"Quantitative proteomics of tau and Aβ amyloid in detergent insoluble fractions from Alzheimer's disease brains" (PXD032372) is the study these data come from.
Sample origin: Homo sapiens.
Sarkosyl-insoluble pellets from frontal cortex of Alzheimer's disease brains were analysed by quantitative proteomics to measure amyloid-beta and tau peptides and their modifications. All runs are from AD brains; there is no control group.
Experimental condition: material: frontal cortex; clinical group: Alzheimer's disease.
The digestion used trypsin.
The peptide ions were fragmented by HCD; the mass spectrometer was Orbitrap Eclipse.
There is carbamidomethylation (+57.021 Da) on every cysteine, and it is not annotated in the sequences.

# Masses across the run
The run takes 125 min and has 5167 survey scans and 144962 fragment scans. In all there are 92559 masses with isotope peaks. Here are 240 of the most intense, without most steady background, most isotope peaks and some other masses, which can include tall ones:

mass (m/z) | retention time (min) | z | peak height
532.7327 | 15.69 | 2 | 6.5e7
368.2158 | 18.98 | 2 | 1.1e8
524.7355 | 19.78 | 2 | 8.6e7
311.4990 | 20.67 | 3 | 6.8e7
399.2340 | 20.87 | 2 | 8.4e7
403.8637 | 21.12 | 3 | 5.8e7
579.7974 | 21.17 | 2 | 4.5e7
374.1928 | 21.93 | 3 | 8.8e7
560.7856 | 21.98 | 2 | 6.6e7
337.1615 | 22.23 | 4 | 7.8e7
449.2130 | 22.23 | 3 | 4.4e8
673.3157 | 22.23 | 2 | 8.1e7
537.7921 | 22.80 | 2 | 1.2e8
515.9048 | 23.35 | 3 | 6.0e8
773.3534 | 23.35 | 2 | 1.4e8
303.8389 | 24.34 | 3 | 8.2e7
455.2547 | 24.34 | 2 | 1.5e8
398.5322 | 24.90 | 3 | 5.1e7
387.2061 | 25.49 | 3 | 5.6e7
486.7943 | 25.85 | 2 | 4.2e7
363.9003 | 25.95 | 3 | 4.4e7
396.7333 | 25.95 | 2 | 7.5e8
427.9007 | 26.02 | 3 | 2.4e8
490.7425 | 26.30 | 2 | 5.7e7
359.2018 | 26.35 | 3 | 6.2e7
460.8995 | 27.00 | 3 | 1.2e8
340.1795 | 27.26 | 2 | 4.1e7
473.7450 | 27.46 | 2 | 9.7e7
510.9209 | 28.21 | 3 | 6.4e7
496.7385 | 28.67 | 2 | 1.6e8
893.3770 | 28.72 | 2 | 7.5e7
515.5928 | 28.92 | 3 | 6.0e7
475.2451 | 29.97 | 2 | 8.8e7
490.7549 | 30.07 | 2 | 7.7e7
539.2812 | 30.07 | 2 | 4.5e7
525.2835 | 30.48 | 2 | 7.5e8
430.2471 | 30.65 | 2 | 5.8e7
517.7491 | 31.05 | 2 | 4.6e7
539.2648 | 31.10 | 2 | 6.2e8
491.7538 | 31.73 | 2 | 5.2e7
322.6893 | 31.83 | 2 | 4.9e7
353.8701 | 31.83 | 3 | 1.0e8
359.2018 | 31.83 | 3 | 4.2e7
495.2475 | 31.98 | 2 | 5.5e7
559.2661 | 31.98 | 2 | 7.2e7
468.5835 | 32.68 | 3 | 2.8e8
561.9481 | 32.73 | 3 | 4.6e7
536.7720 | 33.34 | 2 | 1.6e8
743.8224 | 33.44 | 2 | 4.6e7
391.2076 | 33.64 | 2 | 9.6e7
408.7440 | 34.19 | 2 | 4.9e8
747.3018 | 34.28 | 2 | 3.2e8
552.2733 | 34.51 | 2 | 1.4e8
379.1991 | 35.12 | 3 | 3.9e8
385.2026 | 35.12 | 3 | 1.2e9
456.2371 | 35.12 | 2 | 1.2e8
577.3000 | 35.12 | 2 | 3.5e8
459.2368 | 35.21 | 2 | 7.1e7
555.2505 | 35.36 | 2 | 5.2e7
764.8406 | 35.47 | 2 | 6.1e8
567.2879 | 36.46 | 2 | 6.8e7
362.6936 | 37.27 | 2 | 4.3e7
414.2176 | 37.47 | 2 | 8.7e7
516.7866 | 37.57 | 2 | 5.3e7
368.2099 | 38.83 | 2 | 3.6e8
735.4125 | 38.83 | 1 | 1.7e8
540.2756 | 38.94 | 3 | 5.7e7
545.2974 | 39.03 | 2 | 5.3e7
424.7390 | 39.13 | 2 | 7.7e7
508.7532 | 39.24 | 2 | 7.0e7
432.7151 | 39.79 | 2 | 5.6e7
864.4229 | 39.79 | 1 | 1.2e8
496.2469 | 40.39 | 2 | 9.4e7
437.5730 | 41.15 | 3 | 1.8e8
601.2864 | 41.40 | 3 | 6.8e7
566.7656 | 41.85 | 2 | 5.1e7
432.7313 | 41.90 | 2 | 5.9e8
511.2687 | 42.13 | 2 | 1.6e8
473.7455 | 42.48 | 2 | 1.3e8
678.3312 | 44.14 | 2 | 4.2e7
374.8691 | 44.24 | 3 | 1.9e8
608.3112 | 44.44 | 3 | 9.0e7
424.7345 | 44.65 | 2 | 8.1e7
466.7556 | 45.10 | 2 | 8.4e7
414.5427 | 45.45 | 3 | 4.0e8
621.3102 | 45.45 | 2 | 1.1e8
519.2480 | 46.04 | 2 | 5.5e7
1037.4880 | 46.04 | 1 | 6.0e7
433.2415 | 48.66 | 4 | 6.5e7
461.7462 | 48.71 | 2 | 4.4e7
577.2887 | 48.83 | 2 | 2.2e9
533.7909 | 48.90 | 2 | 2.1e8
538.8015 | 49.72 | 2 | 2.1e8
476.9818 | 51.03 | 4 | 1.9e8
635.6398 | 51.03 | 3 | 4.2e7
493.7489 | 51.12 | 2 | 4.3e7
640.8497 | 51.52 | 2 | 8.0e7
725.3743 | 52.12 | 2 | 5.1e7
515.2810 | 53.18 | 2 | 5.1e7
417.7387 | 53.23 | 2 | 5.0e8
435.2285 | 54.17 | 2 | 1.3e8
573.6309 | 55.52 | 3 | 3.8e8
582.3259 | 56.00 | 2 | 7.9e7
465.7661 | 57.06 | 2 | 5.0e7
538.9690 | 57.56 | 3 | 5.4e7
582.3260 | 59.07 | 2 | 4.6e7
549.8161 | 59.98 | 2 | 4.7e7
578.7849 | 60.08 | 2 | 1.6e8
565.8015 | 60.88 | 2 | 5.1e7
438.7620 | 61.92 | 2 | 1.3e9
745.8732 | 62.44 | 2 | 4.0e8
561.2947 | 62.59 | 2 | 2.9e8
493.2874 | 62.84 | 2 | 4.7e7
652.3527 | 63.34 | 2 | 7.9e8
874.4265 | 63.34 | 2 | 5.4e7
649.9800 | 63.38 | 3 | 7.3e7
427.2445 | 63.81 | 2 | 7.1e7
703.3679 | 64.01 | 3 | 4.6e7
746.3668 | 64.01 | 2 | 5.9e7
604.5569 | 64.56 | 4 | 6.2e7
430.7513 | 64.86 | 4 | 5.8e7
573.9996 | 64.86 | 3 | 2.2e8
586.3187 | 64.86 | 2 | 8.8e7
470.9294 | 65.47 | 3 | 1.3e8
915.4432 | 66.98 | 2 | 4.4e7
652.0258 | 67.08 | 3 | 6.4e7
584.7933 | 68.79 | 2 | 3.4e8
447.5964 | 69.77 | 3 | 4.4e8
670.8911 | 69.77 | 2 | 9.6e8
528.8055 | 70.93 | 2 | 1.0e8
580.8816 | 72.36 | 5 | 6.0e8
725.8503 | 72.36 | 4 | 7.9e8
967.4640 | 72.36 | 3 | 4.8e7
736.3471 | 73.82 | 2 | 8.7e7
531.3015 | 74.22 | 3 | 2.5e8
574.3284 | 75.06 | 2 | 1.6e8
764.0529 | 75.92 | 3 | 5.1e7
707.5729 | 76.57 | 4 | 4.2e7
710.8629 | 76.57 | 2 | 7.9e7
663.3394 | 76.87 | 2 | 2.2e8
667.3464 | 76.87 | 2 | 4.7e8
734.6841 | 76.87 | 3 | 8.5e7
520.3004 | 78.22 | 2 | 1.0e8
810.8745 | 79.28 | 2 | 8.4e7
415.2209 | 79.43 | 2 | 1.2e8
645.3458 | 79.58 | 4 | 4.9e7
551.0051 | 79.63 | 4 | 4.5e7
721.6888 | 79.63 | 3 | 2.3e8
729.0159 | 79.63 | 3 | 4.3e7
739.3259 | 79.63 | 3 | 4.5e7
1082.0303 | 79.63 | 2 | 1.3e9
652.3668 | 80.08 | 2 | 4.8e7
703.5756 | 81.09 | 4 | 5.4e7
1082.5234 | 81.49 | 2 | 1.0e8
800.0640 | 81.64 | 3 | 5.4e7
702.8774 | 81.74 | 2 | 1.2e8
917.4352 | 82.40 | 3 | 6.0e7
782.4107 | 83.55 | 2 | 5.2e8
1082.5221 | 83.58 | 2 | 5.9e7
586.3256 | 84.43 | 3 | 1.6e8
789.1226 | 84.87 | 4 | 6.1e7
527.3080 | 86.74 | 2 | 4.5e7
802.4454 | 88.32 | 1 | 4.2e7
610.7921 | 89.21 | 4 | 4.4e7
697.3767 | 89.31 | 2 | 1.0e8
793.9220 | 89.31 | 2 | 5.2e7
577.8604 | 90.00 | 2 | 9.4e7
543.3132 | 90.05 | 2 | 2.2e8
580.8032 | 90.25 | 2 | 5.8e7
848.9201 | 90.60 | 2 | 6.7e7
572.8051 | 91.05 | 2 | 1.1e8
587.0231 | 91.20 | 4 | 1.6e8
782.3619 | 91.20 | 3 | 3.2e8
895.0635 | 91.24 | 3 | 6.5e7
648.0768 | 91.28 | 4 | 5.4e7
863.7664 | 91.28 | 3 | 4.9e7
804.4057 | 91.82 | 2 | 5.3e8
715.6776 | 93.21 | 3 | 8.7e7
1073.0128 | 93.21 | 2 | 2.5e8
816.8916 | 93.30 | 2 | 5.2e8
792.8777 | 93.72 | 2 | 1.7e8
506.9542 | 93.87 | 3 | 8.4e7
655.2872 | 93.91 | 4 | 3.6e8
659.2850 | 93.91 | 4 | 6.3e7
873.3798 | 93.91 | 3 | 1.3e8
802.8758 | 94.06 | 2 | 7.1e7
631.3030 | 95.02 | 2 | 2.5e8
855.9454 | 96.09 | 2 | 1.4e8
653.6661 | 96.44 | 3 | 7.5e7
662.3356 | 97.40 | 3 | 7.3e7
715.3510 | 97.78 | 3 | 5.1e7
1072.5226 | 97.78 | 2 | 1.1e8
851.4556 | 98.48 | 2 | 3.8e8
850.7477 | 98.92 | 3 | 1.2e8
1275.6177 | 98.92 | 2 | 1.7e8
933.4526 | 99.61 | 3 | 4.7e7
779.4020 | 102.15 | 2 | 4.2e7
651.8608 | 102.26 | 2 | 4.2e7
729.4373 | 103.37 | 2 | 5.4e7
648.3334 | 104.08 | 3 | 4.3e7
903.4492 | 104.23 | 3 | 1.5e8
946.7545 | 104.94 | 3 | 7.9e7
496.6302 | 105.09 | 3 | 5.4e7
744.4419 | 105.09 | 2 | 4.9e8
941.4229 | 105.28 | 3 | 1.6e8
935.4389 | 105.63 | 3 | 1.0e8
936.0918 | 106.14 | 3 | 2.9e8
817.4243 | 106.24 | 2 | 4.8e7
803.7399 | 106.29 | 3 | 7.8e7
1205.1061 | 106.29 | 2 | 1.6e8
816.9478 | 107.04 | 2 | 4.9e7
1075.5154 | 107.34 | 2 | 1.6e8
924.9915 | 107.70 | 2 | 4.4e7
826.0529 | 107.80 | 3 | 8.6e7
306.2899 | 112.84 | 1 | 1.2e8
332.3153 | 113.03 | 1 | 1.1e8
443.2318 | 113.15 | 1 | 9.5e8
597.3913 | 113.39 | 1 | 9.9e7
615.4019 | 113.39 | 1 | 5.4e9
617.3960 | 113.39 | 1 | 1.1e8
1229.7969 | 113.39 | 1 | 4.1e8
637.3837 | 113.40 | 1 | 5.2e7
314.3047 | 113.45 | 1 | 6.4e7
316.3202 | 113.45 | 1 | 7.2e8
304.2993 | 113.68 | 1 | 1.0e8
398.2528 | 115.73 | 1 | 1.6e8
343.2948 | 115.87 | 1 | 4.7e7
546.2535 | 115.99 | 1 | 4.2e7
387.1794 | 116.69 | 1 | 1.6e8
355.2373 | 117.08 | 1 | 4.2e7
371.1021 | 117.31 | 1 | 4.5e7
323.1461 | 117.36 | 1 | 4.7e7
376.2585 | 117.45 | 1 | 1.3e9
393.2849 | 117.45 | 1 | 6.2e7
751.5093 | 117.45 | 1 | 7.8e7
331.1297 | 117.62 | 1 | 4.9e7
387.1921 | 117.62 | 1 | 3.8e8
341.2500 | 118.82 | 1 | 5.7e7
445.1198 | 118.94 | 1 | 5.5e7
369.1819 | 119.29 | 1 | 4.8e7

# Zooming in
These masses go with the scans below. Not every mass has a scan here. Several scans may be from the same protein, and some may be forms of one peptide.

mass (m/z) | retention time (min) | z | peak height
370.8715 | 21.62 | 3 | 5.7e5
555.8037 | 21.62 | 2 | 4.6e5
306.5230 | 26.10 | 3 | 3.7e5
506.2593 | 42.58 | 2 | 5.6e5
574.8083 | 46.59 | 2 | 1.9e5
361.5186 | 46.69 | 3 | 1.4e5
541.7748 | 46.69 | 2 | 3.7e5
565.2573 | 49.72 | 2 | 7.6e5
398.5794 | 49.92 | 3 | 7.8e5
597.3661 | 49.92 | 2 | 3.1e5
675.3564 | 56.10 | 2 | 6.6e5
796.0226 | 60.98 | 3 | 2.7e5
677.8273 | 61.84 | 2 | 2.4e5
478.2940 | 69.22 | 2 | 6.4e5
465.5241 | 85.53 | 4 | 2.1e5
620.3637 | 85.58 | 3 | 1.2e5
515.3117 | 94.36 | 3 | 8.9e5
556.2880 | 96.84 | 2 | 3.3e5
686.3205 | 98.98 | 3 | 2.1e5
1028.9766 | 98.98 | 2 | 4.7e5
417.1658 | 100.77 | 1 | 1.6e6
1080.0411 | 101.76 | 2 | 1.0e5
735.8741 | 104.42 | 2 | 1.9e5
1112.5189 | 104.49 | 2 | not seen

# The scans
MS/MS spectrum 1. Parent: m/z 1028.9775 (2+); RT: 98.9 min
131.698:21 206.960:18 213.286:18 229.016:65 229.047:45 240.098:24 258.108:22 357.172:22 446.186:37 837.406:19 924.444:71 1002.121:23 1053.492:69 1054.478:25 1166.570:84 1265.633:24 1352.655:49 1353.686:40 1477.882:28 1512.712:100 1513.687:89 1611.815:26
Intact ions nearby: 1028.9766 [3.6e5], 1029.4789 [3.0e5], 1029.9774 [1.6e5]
Annotation: 240.098 [internal EQ-H2O], 258.108 [internal EQ], 446.186 [b4], 837.406 [y6], 924.444 [y7], 1053.492 [y8], 1166.570 [y9], 1265.633 [y10], 1352.655 [y11], 1512.712 [y12]
Candidates, best first:
1. TSEQVCSVLESLEQEYR: confident, 99%

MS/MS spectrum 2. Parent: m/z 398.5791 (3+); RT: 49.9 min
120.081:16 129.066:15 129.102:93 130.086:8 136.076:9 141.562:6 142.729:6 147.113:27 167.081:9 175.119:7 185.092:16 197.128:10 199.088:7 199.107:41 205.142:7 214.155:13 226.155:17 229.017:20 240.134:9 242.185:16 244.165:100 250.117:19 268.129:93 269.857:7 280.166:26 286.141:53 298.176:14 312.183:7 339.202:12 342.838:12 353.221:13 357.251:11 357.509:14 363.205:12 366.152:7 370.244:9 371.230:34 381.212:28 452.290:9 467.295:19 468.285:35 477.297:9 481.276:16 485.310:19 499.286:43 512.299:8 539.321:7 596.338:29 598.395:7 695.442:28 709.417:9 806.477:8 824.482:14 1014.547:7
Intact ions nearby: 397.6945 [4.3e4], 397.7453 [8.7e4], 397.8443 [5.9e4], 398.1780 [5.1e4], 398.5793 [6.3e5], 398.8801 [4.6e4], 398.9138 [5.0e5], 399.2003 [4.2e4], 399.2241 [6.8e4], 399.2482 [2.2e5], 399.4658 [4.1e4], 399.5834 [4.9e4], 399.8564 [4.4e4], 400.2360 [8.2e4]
Annotation: 129.066 [b2], 129.102 [y1-H2O], 130.086 [y1-NH3], 147.113 [y1], 214.155 [a3], 226.155 [y2-H2O], 244.165 [y2], 339.202 [internal PLQ], 353.221 [b4-NH3], 357.251 [y3], 370.244 [b4], 371.230 [internal LKE], 467.295 [y4-H2O], 468.285 [y4-NH3], 481.276 [b5-H2O], 485.310 [y4], 499.286 [b5], 596.338 [b6], 598.395 [y5], 695.442 [y6], 709.417 [b7], 806.477 [y7-H2O], 824.482 [y7]
Candidates, best first:
1. GALKEPLQLPK: confident, 99%

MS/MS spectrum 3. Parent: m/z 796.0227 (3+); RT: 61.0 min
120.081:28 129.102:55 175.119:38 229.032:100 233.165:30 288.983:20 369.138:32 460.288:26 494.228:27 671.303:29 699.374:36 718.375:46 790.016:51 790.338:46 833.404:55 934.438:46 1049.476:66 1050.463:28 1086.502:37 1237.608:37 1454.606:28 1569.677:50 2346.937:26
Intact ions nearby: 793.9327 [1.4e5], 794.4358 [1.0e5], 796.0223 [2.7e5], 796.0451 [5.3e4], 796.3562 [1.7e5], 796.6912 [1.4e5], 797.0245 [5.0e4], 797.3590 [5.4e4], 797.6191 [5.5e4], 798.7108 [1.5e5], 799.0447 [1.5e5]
Annotation: 120.081 [immonium F], 175.119 [y1], 460.288 [y4], 671.303 [b7-H2O], 718.375 [y6], 790.016 [precursor-H2O+++], 790.338 [precursor-NH3+++], 833.404 [y7], 934.438 [y8], 1049.476 [y9], 1569.677 [y13]
Candidates, best first:
1. QSTSADVKDFEEDTDEEATLR: fairly confident, 90%

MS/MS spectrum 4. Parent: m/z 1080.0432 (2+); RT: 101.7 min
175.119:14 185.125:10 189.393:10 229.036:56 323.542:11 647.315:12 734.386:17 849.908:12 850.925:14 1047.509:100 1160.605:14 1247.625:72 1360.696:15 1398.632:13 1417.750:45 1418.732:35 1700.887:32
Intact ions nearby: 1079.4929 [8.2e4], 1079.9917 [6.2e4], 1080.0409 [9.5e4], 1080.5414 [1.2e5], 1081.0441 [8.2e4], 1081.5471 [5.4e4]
Annotation: 175.119 [y1], 734.386 [y6], 850.925 [y15++], 1047.509 [y9], 1160.605 [y10], 1247.625 [y11], 1360.696 [y12], 1417.750 [y13], 1700.887 [y15]
Candidates, best first:
1. VSASNPWGISLPSEPSEFVR: fairly confident, 90%

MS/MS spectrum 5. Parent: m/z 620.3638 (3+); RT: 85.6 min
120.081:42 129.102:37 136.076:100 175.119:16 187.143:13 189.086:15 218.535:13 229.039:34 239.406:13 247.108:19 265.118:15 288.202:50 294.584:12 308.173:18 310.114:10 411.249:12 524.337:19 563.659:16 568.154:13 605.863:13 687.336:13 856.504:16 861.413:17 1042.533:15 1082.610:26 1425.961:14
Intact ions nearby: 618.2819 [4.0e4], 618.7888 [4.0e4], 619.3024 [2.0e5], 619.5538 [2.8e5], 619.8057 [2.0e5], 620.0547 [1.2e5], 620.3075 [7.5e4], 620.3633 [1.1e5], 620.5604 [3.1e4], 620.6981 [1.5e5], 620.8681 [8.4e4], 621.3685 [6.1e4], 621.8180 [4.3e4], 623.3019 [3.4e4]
Annotation: 175.119 [y1], 288.202 [y2], 308.173 [b3], 563.659 [y14+++], 605.863 [y10++], 856.504 [b8-H2O], 1082.610 [y9]
Candidates, best first:
1. VAHLDIKPENLLIDLR: fairly confident, 90%

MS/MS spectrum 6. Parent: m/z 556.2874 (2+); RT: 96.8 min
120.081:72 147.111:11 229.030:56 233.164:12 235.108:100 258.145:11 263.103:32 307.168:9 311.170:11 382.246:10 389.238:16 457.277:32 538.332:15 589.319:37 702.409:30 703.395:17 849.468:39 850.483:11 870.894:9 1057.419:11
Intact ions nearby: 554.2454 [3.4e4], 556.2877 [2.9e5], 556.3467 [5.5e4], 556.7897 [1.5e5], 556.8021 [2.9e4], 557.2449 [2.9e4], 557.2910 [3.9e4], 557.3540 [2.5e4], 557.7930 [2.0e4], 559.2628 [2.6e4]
Annotation: 120.081 [immonium F], 147.111 [y1], 235.108 [a2], 258.145 [y2-H2O], 263.103 [b2], 389.238 [y3], 589.319 [y5], 702.409 [y6], 849.468 [y7]
Candidates, best first:
1. DFFLAELEK: confident, 99%

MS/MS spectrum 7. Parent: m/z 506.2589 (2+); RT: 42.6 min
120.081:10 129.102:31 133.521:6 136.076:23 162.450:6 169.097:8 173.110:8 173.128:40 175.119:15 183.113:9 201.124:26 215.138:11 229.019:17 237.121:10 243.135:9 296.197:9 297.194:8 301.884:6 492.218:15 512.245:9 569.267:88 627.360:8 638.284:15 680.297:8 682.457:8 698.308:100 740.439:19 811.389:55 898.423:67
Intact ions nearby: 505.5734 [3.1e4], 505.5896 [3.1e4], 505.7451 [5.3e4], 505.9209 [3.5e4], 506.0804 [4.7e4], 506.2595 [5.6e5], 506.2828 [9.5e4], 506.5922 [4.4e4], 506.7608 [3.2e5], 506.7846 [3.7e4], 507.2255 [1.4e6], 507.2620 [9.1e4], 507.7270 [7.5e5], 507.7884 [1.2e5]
Annotation: 136.076 [immonium Y], 173.128 [a2], 175.119 [y1], 183.113 [b2-H2O], 201.124 [b2], 215.138 [internal LE-CO], 243.135 [internal LE], 296.197 [b3-H2O], 512.245 [y4], 569.267 [y5], 680.297 [y6-H2O], 698.308 [y6], 811.389 [y7], 898.423 [y8]
Candidates, best first:
1. LSLEGSSYR: confident, 99%

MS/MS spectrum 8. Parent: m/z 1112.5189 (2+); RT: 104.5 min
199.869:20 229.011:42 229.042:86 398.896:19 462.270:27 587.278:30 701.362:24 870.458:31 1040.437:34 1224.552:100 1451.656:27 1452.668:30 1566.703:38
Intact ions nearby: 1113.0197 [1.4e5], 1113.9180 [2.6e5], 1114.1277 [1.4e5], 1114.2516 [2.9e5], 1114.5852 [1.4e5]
Annotation: 462.270 [y4], 587.278 [internal PFIDN], 1040.437 [y9], 1224.552 [y11], 1451.656 [y13], 1452.668 [y13 isotope], 1566.703 [y14]
Candidates, best first:
1. WNPFIDNIIASCSEDTSVR: fairly confident, 90%

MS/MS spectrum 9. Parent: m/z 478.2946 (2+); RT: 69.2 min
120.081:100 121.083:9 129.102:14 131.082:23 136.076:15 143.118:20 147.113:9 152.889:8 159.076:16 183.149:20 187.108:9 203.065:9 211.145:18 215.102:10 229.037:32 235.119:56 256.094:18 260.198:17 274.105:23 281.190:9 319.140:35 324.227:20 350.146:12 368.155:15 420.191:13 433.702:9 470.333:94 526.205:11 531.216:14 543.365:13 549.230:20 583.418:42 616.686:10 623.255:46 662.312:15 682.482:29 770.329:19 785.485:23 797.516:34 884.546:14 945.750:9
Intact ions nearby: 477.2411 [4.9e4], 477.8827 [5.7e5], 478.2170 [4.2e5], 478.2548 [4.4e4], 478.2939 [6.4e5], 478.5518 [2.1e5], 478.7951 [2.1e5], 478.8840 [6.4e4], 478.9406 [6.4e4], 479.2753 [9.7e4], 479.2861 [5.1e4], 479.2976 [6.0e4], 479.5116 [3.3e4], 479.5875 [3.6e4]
Annotation: 129.102 [y1-H2O], 131.082 [a2], 147.113 [y1], 159.076 [b2], 256.094 [b3-H2O], 260.198 [y2], 274.105 [b3], 324.227 [internal LPI], 470.333 [y4], 583.418 [y5], 682.482 [y6], 797.516 [y7], 884.546 [y8]
Candidates, best first:
1. ASDVLPILK: confident, 99%

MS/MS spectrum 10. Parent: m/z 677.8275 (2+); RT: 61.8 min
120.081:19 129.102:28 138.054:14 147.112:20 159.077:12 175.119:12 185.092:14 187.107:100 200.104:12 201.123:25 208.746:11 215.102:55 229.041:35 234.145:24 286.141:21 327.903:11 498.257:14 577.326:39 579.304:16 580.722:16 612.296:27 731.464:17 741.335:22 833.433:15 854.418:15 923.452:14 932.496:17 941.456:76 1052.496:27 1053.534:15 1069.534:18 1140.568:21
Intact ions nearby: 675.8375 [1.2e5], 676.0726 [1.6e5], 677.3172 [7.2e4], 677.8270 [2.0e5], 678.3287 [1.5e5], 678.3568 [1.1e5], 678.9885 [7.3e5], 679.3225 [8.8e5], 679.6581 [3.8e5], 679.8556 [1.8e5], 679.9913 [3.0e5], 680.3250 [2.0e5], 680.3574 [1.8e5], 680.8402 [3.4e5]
Annotation: 129.102 [y1-H2O], 147.112 [y1], 187.107 [a2], 200.104 [internal AQ], 201.123 [internal SL], 215.102 [b2], 234.145 [y2], 286.141 [b3], 498.257 [y4], 612.296 [y5], 741.335 [y6], 854.418 [y7], 923.452 [y8-H2O], 941.456 [y8], 1052.496 [y9-NH3], 1069.534 [y9], 1140.568 [y10]
Candidates, best first:
1. DVAQSLENYTSK: confident, 99%

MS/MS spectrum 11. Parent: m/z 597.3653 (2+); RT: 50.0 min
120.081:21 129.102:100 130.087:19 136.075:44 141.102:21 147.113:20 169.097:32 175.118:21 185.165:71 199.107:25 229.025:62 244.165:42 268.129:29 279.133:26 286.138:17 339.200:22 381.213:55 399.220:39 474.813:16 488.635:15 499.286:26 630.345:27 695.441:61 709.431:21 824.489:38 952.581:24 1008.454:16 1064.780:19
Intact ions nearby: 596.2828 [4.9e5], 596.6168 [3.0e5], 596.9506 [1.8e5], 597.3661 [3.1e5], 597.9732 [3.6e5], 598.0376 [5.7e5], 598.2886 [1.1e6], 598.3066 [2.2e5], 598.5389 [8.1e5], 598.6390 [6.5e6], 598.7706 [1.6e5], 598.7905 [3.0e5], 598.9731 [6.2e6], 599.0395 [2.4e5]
Same neutral mass as scan 2, in a different charge state and at about the same time. The peaks in common include that scan's b5, b7, y1, y2, y6 and y7.
Annotation: 129.102 [y1-H2O], 130.087 [y1-NH3], 147.113 [y1], 244.165 [y2], 339.200 [internal PLQ], 499.286 [b5], 695.441 [y6], 709.431 [b7], 824.489 [y7], 952.581 [y8]
Candidates, best first:
1. GALKEPLQLPK: confident, 99%

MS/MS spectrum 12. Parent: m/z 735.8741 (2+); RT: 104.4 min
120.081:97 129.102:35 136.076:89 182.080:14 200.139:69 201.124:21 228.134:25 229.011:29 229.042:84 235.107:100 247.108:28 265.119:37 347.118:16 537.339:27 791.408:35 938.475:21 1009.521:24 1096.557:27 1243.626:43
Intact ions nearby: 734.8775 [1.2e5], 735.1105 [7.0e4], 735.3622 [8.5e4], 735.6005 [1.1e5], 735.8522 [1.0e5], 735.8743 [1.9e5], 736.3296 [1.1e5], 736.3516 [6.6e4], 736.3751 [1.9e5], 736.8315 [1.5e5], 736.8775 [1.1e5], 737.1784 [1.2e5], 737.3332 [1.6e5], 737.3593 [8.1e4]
Annotation: 120.081 [immonium F], 129.102 [y1-H2O], 200.139 [a2], 201.124 [internal LS], 228.134 [b2], 235.107 [internal FS], 791.408 [y7], 938.475 [y8], 1009.521 [y9], 1096.557 [y10], 1243.626 [y11]
Candidates, best first:
1. NIFSAFGNILSCK: fairly confident, 90%

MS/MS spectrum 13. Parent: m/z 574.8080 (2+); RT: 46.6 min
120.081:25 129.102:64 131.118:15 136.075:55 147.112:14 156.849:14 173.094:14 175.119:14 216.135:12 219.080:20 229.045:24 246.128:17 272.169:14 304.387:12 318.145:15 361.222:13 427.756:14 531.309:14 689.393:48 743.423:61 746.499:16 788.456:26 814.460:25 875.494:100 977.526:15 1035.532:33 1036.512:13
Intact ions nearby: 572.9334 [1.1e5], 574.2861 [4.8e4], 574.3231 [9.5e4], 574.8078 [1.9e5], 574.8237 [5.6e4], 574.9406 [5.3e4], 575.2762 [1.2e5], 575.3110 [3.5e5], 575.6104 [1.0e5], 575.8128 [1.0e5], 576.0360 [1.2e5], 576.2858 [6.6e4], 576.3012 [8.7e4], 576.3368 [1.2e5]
Annotation: 175.119 [y1], 246.128 [a2], 361.222 [y3], 689.393 [y6], 788.456 [y7], 875.494 [y8], 1035.532 [y9]
Candidates, best first:
1. ICSVSQISVR: confident, 99%

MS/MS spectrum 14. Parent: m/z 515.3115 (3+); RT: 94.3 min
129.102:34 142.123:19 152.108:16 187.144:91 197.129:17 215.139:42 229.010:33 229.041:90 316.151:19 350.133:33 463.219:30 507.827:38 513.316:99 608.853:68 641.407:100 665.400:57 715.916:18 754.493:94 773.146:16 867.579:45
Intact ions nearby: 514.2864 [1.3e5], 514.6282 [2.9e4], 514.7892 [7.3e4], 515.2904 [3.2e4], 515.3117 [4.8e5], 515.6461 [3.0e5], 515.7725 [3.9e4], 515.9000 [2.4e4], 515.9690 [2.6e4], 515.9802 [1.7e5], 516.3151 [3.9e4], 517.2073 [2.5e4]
Annotation: 187.144 [a2], 197.129 [b2-H2O], 215.139 [b2], 316.151 [internal LSD], 350.133 [internal SDF], 463.219 [internal LSDF], 507.827 [y8++], 513.316 [y4], 608.853 [y10++], 641.407 [y5], 665.400 [y11++], 715.916 [y12++], 754.493 [y6], 867.579 [y7]
Candidates, best first:
1. LTLSDFLIKPIQR: confident, 99%

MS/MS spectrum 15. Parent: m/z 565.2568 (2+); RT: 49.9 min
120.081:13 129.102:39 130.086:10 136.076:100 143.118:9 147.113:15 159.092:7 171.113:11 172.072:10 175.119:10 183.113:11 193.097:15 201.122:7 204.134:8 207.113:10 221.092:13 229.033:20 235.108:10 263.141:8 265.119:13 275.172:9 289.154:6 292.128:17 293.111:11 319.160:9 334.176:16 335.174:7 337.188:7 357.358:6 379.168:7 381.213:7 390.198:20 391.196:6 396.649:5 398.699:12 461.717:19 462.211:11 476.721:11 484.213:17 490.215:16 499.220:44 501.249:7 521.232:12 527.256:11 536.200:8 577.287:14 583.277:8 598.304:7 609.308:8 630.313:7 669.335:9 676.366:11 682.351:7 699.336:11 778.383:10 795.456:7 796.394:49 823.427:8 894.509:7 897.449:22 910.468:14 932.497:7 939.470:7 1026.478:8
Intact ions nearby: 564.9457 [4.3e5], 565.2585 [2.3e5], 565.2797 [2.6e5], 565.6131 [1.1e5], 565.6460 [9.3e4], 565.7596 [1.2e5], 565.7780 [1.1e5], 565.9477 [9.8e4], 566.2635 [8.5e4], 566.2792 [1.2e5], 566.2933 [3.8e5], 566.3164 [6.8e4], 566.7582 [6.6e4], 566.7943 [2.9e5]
Annotation: no ion series assigned
Candidates, best first: unidentified

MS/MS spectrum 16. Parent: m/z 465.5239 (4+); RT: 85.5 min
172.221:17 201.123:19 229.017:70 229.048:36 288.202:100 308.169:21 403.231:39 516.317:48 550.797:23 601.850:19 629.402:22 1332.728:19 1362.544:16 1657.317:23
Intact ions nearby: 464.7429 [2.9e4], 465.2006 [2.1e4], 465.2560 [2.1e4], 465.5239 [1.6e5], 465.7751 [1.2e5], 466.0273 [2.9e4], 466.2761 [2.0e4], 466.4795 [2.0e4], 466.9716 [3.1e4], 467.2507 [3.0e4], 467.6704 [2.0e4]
Annotation: 288.202 [y2], 308.169 [b3], 403.231 [y3], 516.317 [y4], 550.797 [b10-NH3++], 629.402 [y5]
Candidates, best first:
1. VAHLDIKPENLLIDLR: fairly confident, 90%

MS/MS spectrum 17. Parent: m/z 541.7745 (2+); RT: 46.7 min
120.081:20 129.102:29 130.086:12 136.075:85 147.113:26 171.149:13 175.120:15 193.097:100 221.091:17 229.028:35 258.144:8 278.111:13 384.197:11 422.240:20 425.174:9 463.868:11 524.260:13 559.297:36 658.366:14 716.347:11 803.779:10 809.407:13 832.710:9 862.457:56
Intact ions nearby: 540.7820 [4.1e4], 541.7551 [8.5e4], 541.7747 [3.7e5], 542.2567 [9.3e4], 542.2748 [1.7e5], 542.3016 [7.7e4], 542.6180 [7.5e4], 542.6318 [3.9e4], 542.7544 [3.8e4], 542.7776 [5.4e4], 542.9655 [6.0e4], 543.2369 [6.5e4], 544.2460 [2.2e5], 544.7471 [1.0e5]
Annotation: 120.081 [immonium F], 129.102 [y1-H2O], 130.086 [y1-NH3], 136.075 [immonium Y], 147.113 [y1], 193.097 [a2], 221.091 [b2], 258.144 [y2-NH3], 278.111 [b3], 422.240 [y3], 425.174 [b4], 559.297 [y4], 658.366 [y5], 862.457 [y7]
Candidates, best first:
1. GYGFVHFQK: confident, 99%

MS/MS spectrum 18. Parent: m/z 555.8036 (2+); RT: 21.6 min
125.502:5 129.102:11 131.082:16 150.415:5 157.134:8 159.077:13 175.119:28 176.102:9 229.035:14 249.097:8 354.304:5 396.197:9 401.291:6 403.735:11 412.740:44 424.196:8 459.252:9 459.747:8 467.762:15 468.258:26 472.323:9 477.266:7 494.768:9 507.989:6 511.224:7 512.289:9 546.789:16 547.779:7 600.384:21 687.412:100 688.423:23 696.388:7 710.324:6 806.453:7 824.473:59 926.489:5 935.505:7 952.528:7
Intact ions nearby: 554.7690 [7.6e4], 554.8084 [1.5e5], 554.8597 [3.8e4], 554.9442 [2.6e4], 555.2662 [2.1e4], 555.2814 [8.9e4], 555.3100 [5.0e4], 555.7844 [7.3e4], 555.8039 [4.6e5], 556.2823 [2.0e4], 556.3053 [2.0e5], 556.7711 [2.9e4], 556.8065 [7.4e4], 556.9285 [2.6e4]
Annotation: 131.082 [a2], 159.077 [b2], 175.119 [y1], 396.197 [a4], 401.291 [y3], 403.735 [y7-H2O++], 412.740 [y7++], 424.196 [b4], 459.747 [b9-H2O++], 467.762 [y8-H2O++], 468.258 [y8-NH3++], 472.323 [y4], 511.224 [b5], 512.289 [y9++], 546.789 [precursor-H2O++], 600.384 [y5], 687.412 [y6], 710.324 [b7], 806.453 [y7-H2O], 824.473 [y7], 935.505 [y8-NH3], 952.528 [y8]
Candidates, best first:
1. SAQHSQALLR: confident, 99%

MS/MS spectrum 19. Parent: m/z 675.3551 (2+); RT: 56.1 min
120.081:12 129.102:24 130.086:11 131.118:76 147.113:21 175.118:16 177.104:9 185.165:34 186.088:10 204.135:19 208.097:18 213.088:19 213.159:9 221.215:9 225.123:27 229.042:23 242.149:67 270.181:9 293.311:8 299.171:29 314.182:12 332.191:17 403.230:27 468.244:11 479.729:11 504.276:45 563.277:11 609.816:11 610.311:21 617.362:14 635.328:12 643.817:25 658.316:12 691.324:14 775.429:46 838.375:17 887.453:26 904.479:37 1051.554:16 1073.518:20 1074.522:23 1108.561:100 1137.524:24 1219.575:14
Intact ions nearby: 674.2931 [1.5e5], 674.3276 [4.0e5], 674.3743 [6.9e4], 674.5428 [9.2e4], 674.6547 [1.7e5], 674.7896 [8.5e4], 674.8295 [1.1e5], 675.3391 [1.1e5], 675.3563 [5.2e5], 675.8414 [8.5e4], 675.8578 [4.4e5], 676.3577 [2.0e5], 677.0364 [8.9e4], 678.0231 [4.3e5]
Annotation: 120.081 [immonium F], 129.102 [y1-H2O], 130.086 [y1-NH3], 147.113 [y1], 186.088 [internal QG], 204.135 [y2], 225.123 [b2-NH3], 242.149 [b2], 299.171 [b3], 314.182 [y3-H2O], 332.191 [y3], 403.230 [y4], 504.276 [y5], 609.816 [y12-H2O++], 617.362 [y6], 775.429 [y8], 887.453 [y9-NH3], 904.479 [y9], 1051.554 [y10], 1108.561 [y11]
Candidates, best first:
1. LQGFEGTLTAQGK: confident, 99%

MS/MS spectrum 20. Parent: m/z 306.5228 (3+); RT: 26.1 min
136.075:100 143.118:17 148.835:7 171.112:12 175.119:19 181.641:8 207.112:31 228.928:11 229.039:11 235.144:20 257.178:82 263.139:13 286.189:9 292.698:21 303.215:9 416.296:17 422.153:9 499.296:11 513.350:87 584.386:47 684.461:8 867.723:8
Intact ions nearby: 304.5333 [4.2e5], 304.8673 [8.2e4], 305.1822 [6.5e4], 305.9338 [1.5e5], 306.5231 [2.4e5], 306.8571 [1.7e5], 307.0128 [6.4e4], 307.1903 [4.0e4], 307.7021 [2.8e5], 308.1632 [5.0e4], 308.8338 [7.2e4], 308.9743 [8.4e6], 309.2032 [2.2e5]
Annotation: 136.075 [immonium Y], 143.118 [internal VA-CO], 171.112 [internal VA], 175.119 [y1], 207.112 [a2], 235.144 [internal YV-CO], 257.178 [y4++], 263.139 [internal YV], 286.189 [y2-NH3], 292.698 [y5++], 303.215 [y2], 416.296 [y3], 513.350 [y4], 584.386 [y5]
Candidates, best first:
1. AYVAPLKR: confident, 99%

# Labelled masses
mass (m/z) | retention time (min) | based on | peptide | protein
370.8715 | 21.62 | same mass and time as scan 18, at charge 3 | SAQHSQALLR | KLHL22
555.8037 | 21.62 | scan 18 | SAQHSQALLR | KLHL22
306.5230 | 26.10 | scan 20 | AYVAPLKR | KLHL22
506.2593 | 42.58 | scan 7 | LSLEGSSYR | KALRN
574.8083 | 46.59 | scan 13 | ICSVSQISVR | TRAPPC9
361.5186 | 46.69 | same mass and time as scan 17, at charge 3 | GYGFVHFQK | PABPC1L2A
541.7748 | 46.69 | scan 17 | GYGFVHFQK | PABPC1L2A
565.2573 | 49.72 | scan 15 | unknown | -
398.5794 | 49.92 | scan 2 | GALKEPLQLPK | KALRN
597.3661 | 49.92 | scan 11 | GALKEPLQLPK | KALRN
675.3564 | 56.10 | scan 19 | LQGFEGTLTAQGK | KALRN
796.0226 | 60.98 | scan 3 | QSTSADVKDFEEDTDEEATLR | PABPC1L2A
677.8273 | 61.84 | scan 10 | DVAQSLENYTSK | TRAPPC9
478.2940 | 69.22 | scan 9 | ASDVLPILK | KALRN
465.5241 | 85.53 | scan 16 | VAHLDIKPENLLIDLR | KALRN
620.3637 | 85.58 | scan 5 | VAHLDIKPENLLIDLR | KALRN
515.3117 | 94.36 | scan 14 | LTLSDFLIKPIQR | KALRN
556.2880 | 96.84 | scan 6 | DFFLAELEK | KALRN
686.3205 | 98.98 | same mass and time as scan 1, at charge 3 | TSEQVCSVLESLEQEYR | KALRN
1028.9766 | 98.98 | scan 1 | TSEQVCSVLESLEQEYR | KALRN
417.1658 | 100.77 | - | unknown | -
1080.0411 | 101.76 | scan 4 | VSASNPWGISLPSEPSEFVR | KALRN
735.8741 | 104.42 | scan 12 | NIFSAFGNILSCK | PABPC1L2A
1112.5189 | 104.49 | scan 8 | WNPFIDNIIASCSEDTSVR | CORO2B

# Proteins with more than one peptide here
- Scans 1, 2, 4, 5, 6, 7, 9, 11, 14, 16 and 19: 9 peptides of Kalirin (KALRN, O60229). These scans cover residues 32-40, 1011-1027, 1588-1598, 1887-1895, 1988-1996, 2050-2062, 2110-2122, 2642-2661 and 2799-2814 of its 2986 residues.
- Scans 3, 12 and 17: 3 peptides of Polyadenylate-binding protein 1-like 2 (PABPC1L2A, Q5JQF8). These scans cover residues 108-120, 130-138 and 180-200 of its 200 residues.
- Scans 10 and 13: 2 peptides of Trafficking protein particle complex subunit 9 (TRAPPC9, Q96Q05). These scans cover residues 38-47 and 502-513 of its 1148 residues.
- Scans 18 and 20: 2 peptides of Kelch-like protein 22 (KLHL22, Q53GT1). These scans cover residues 29-38 and 427-434 of its 634 residues.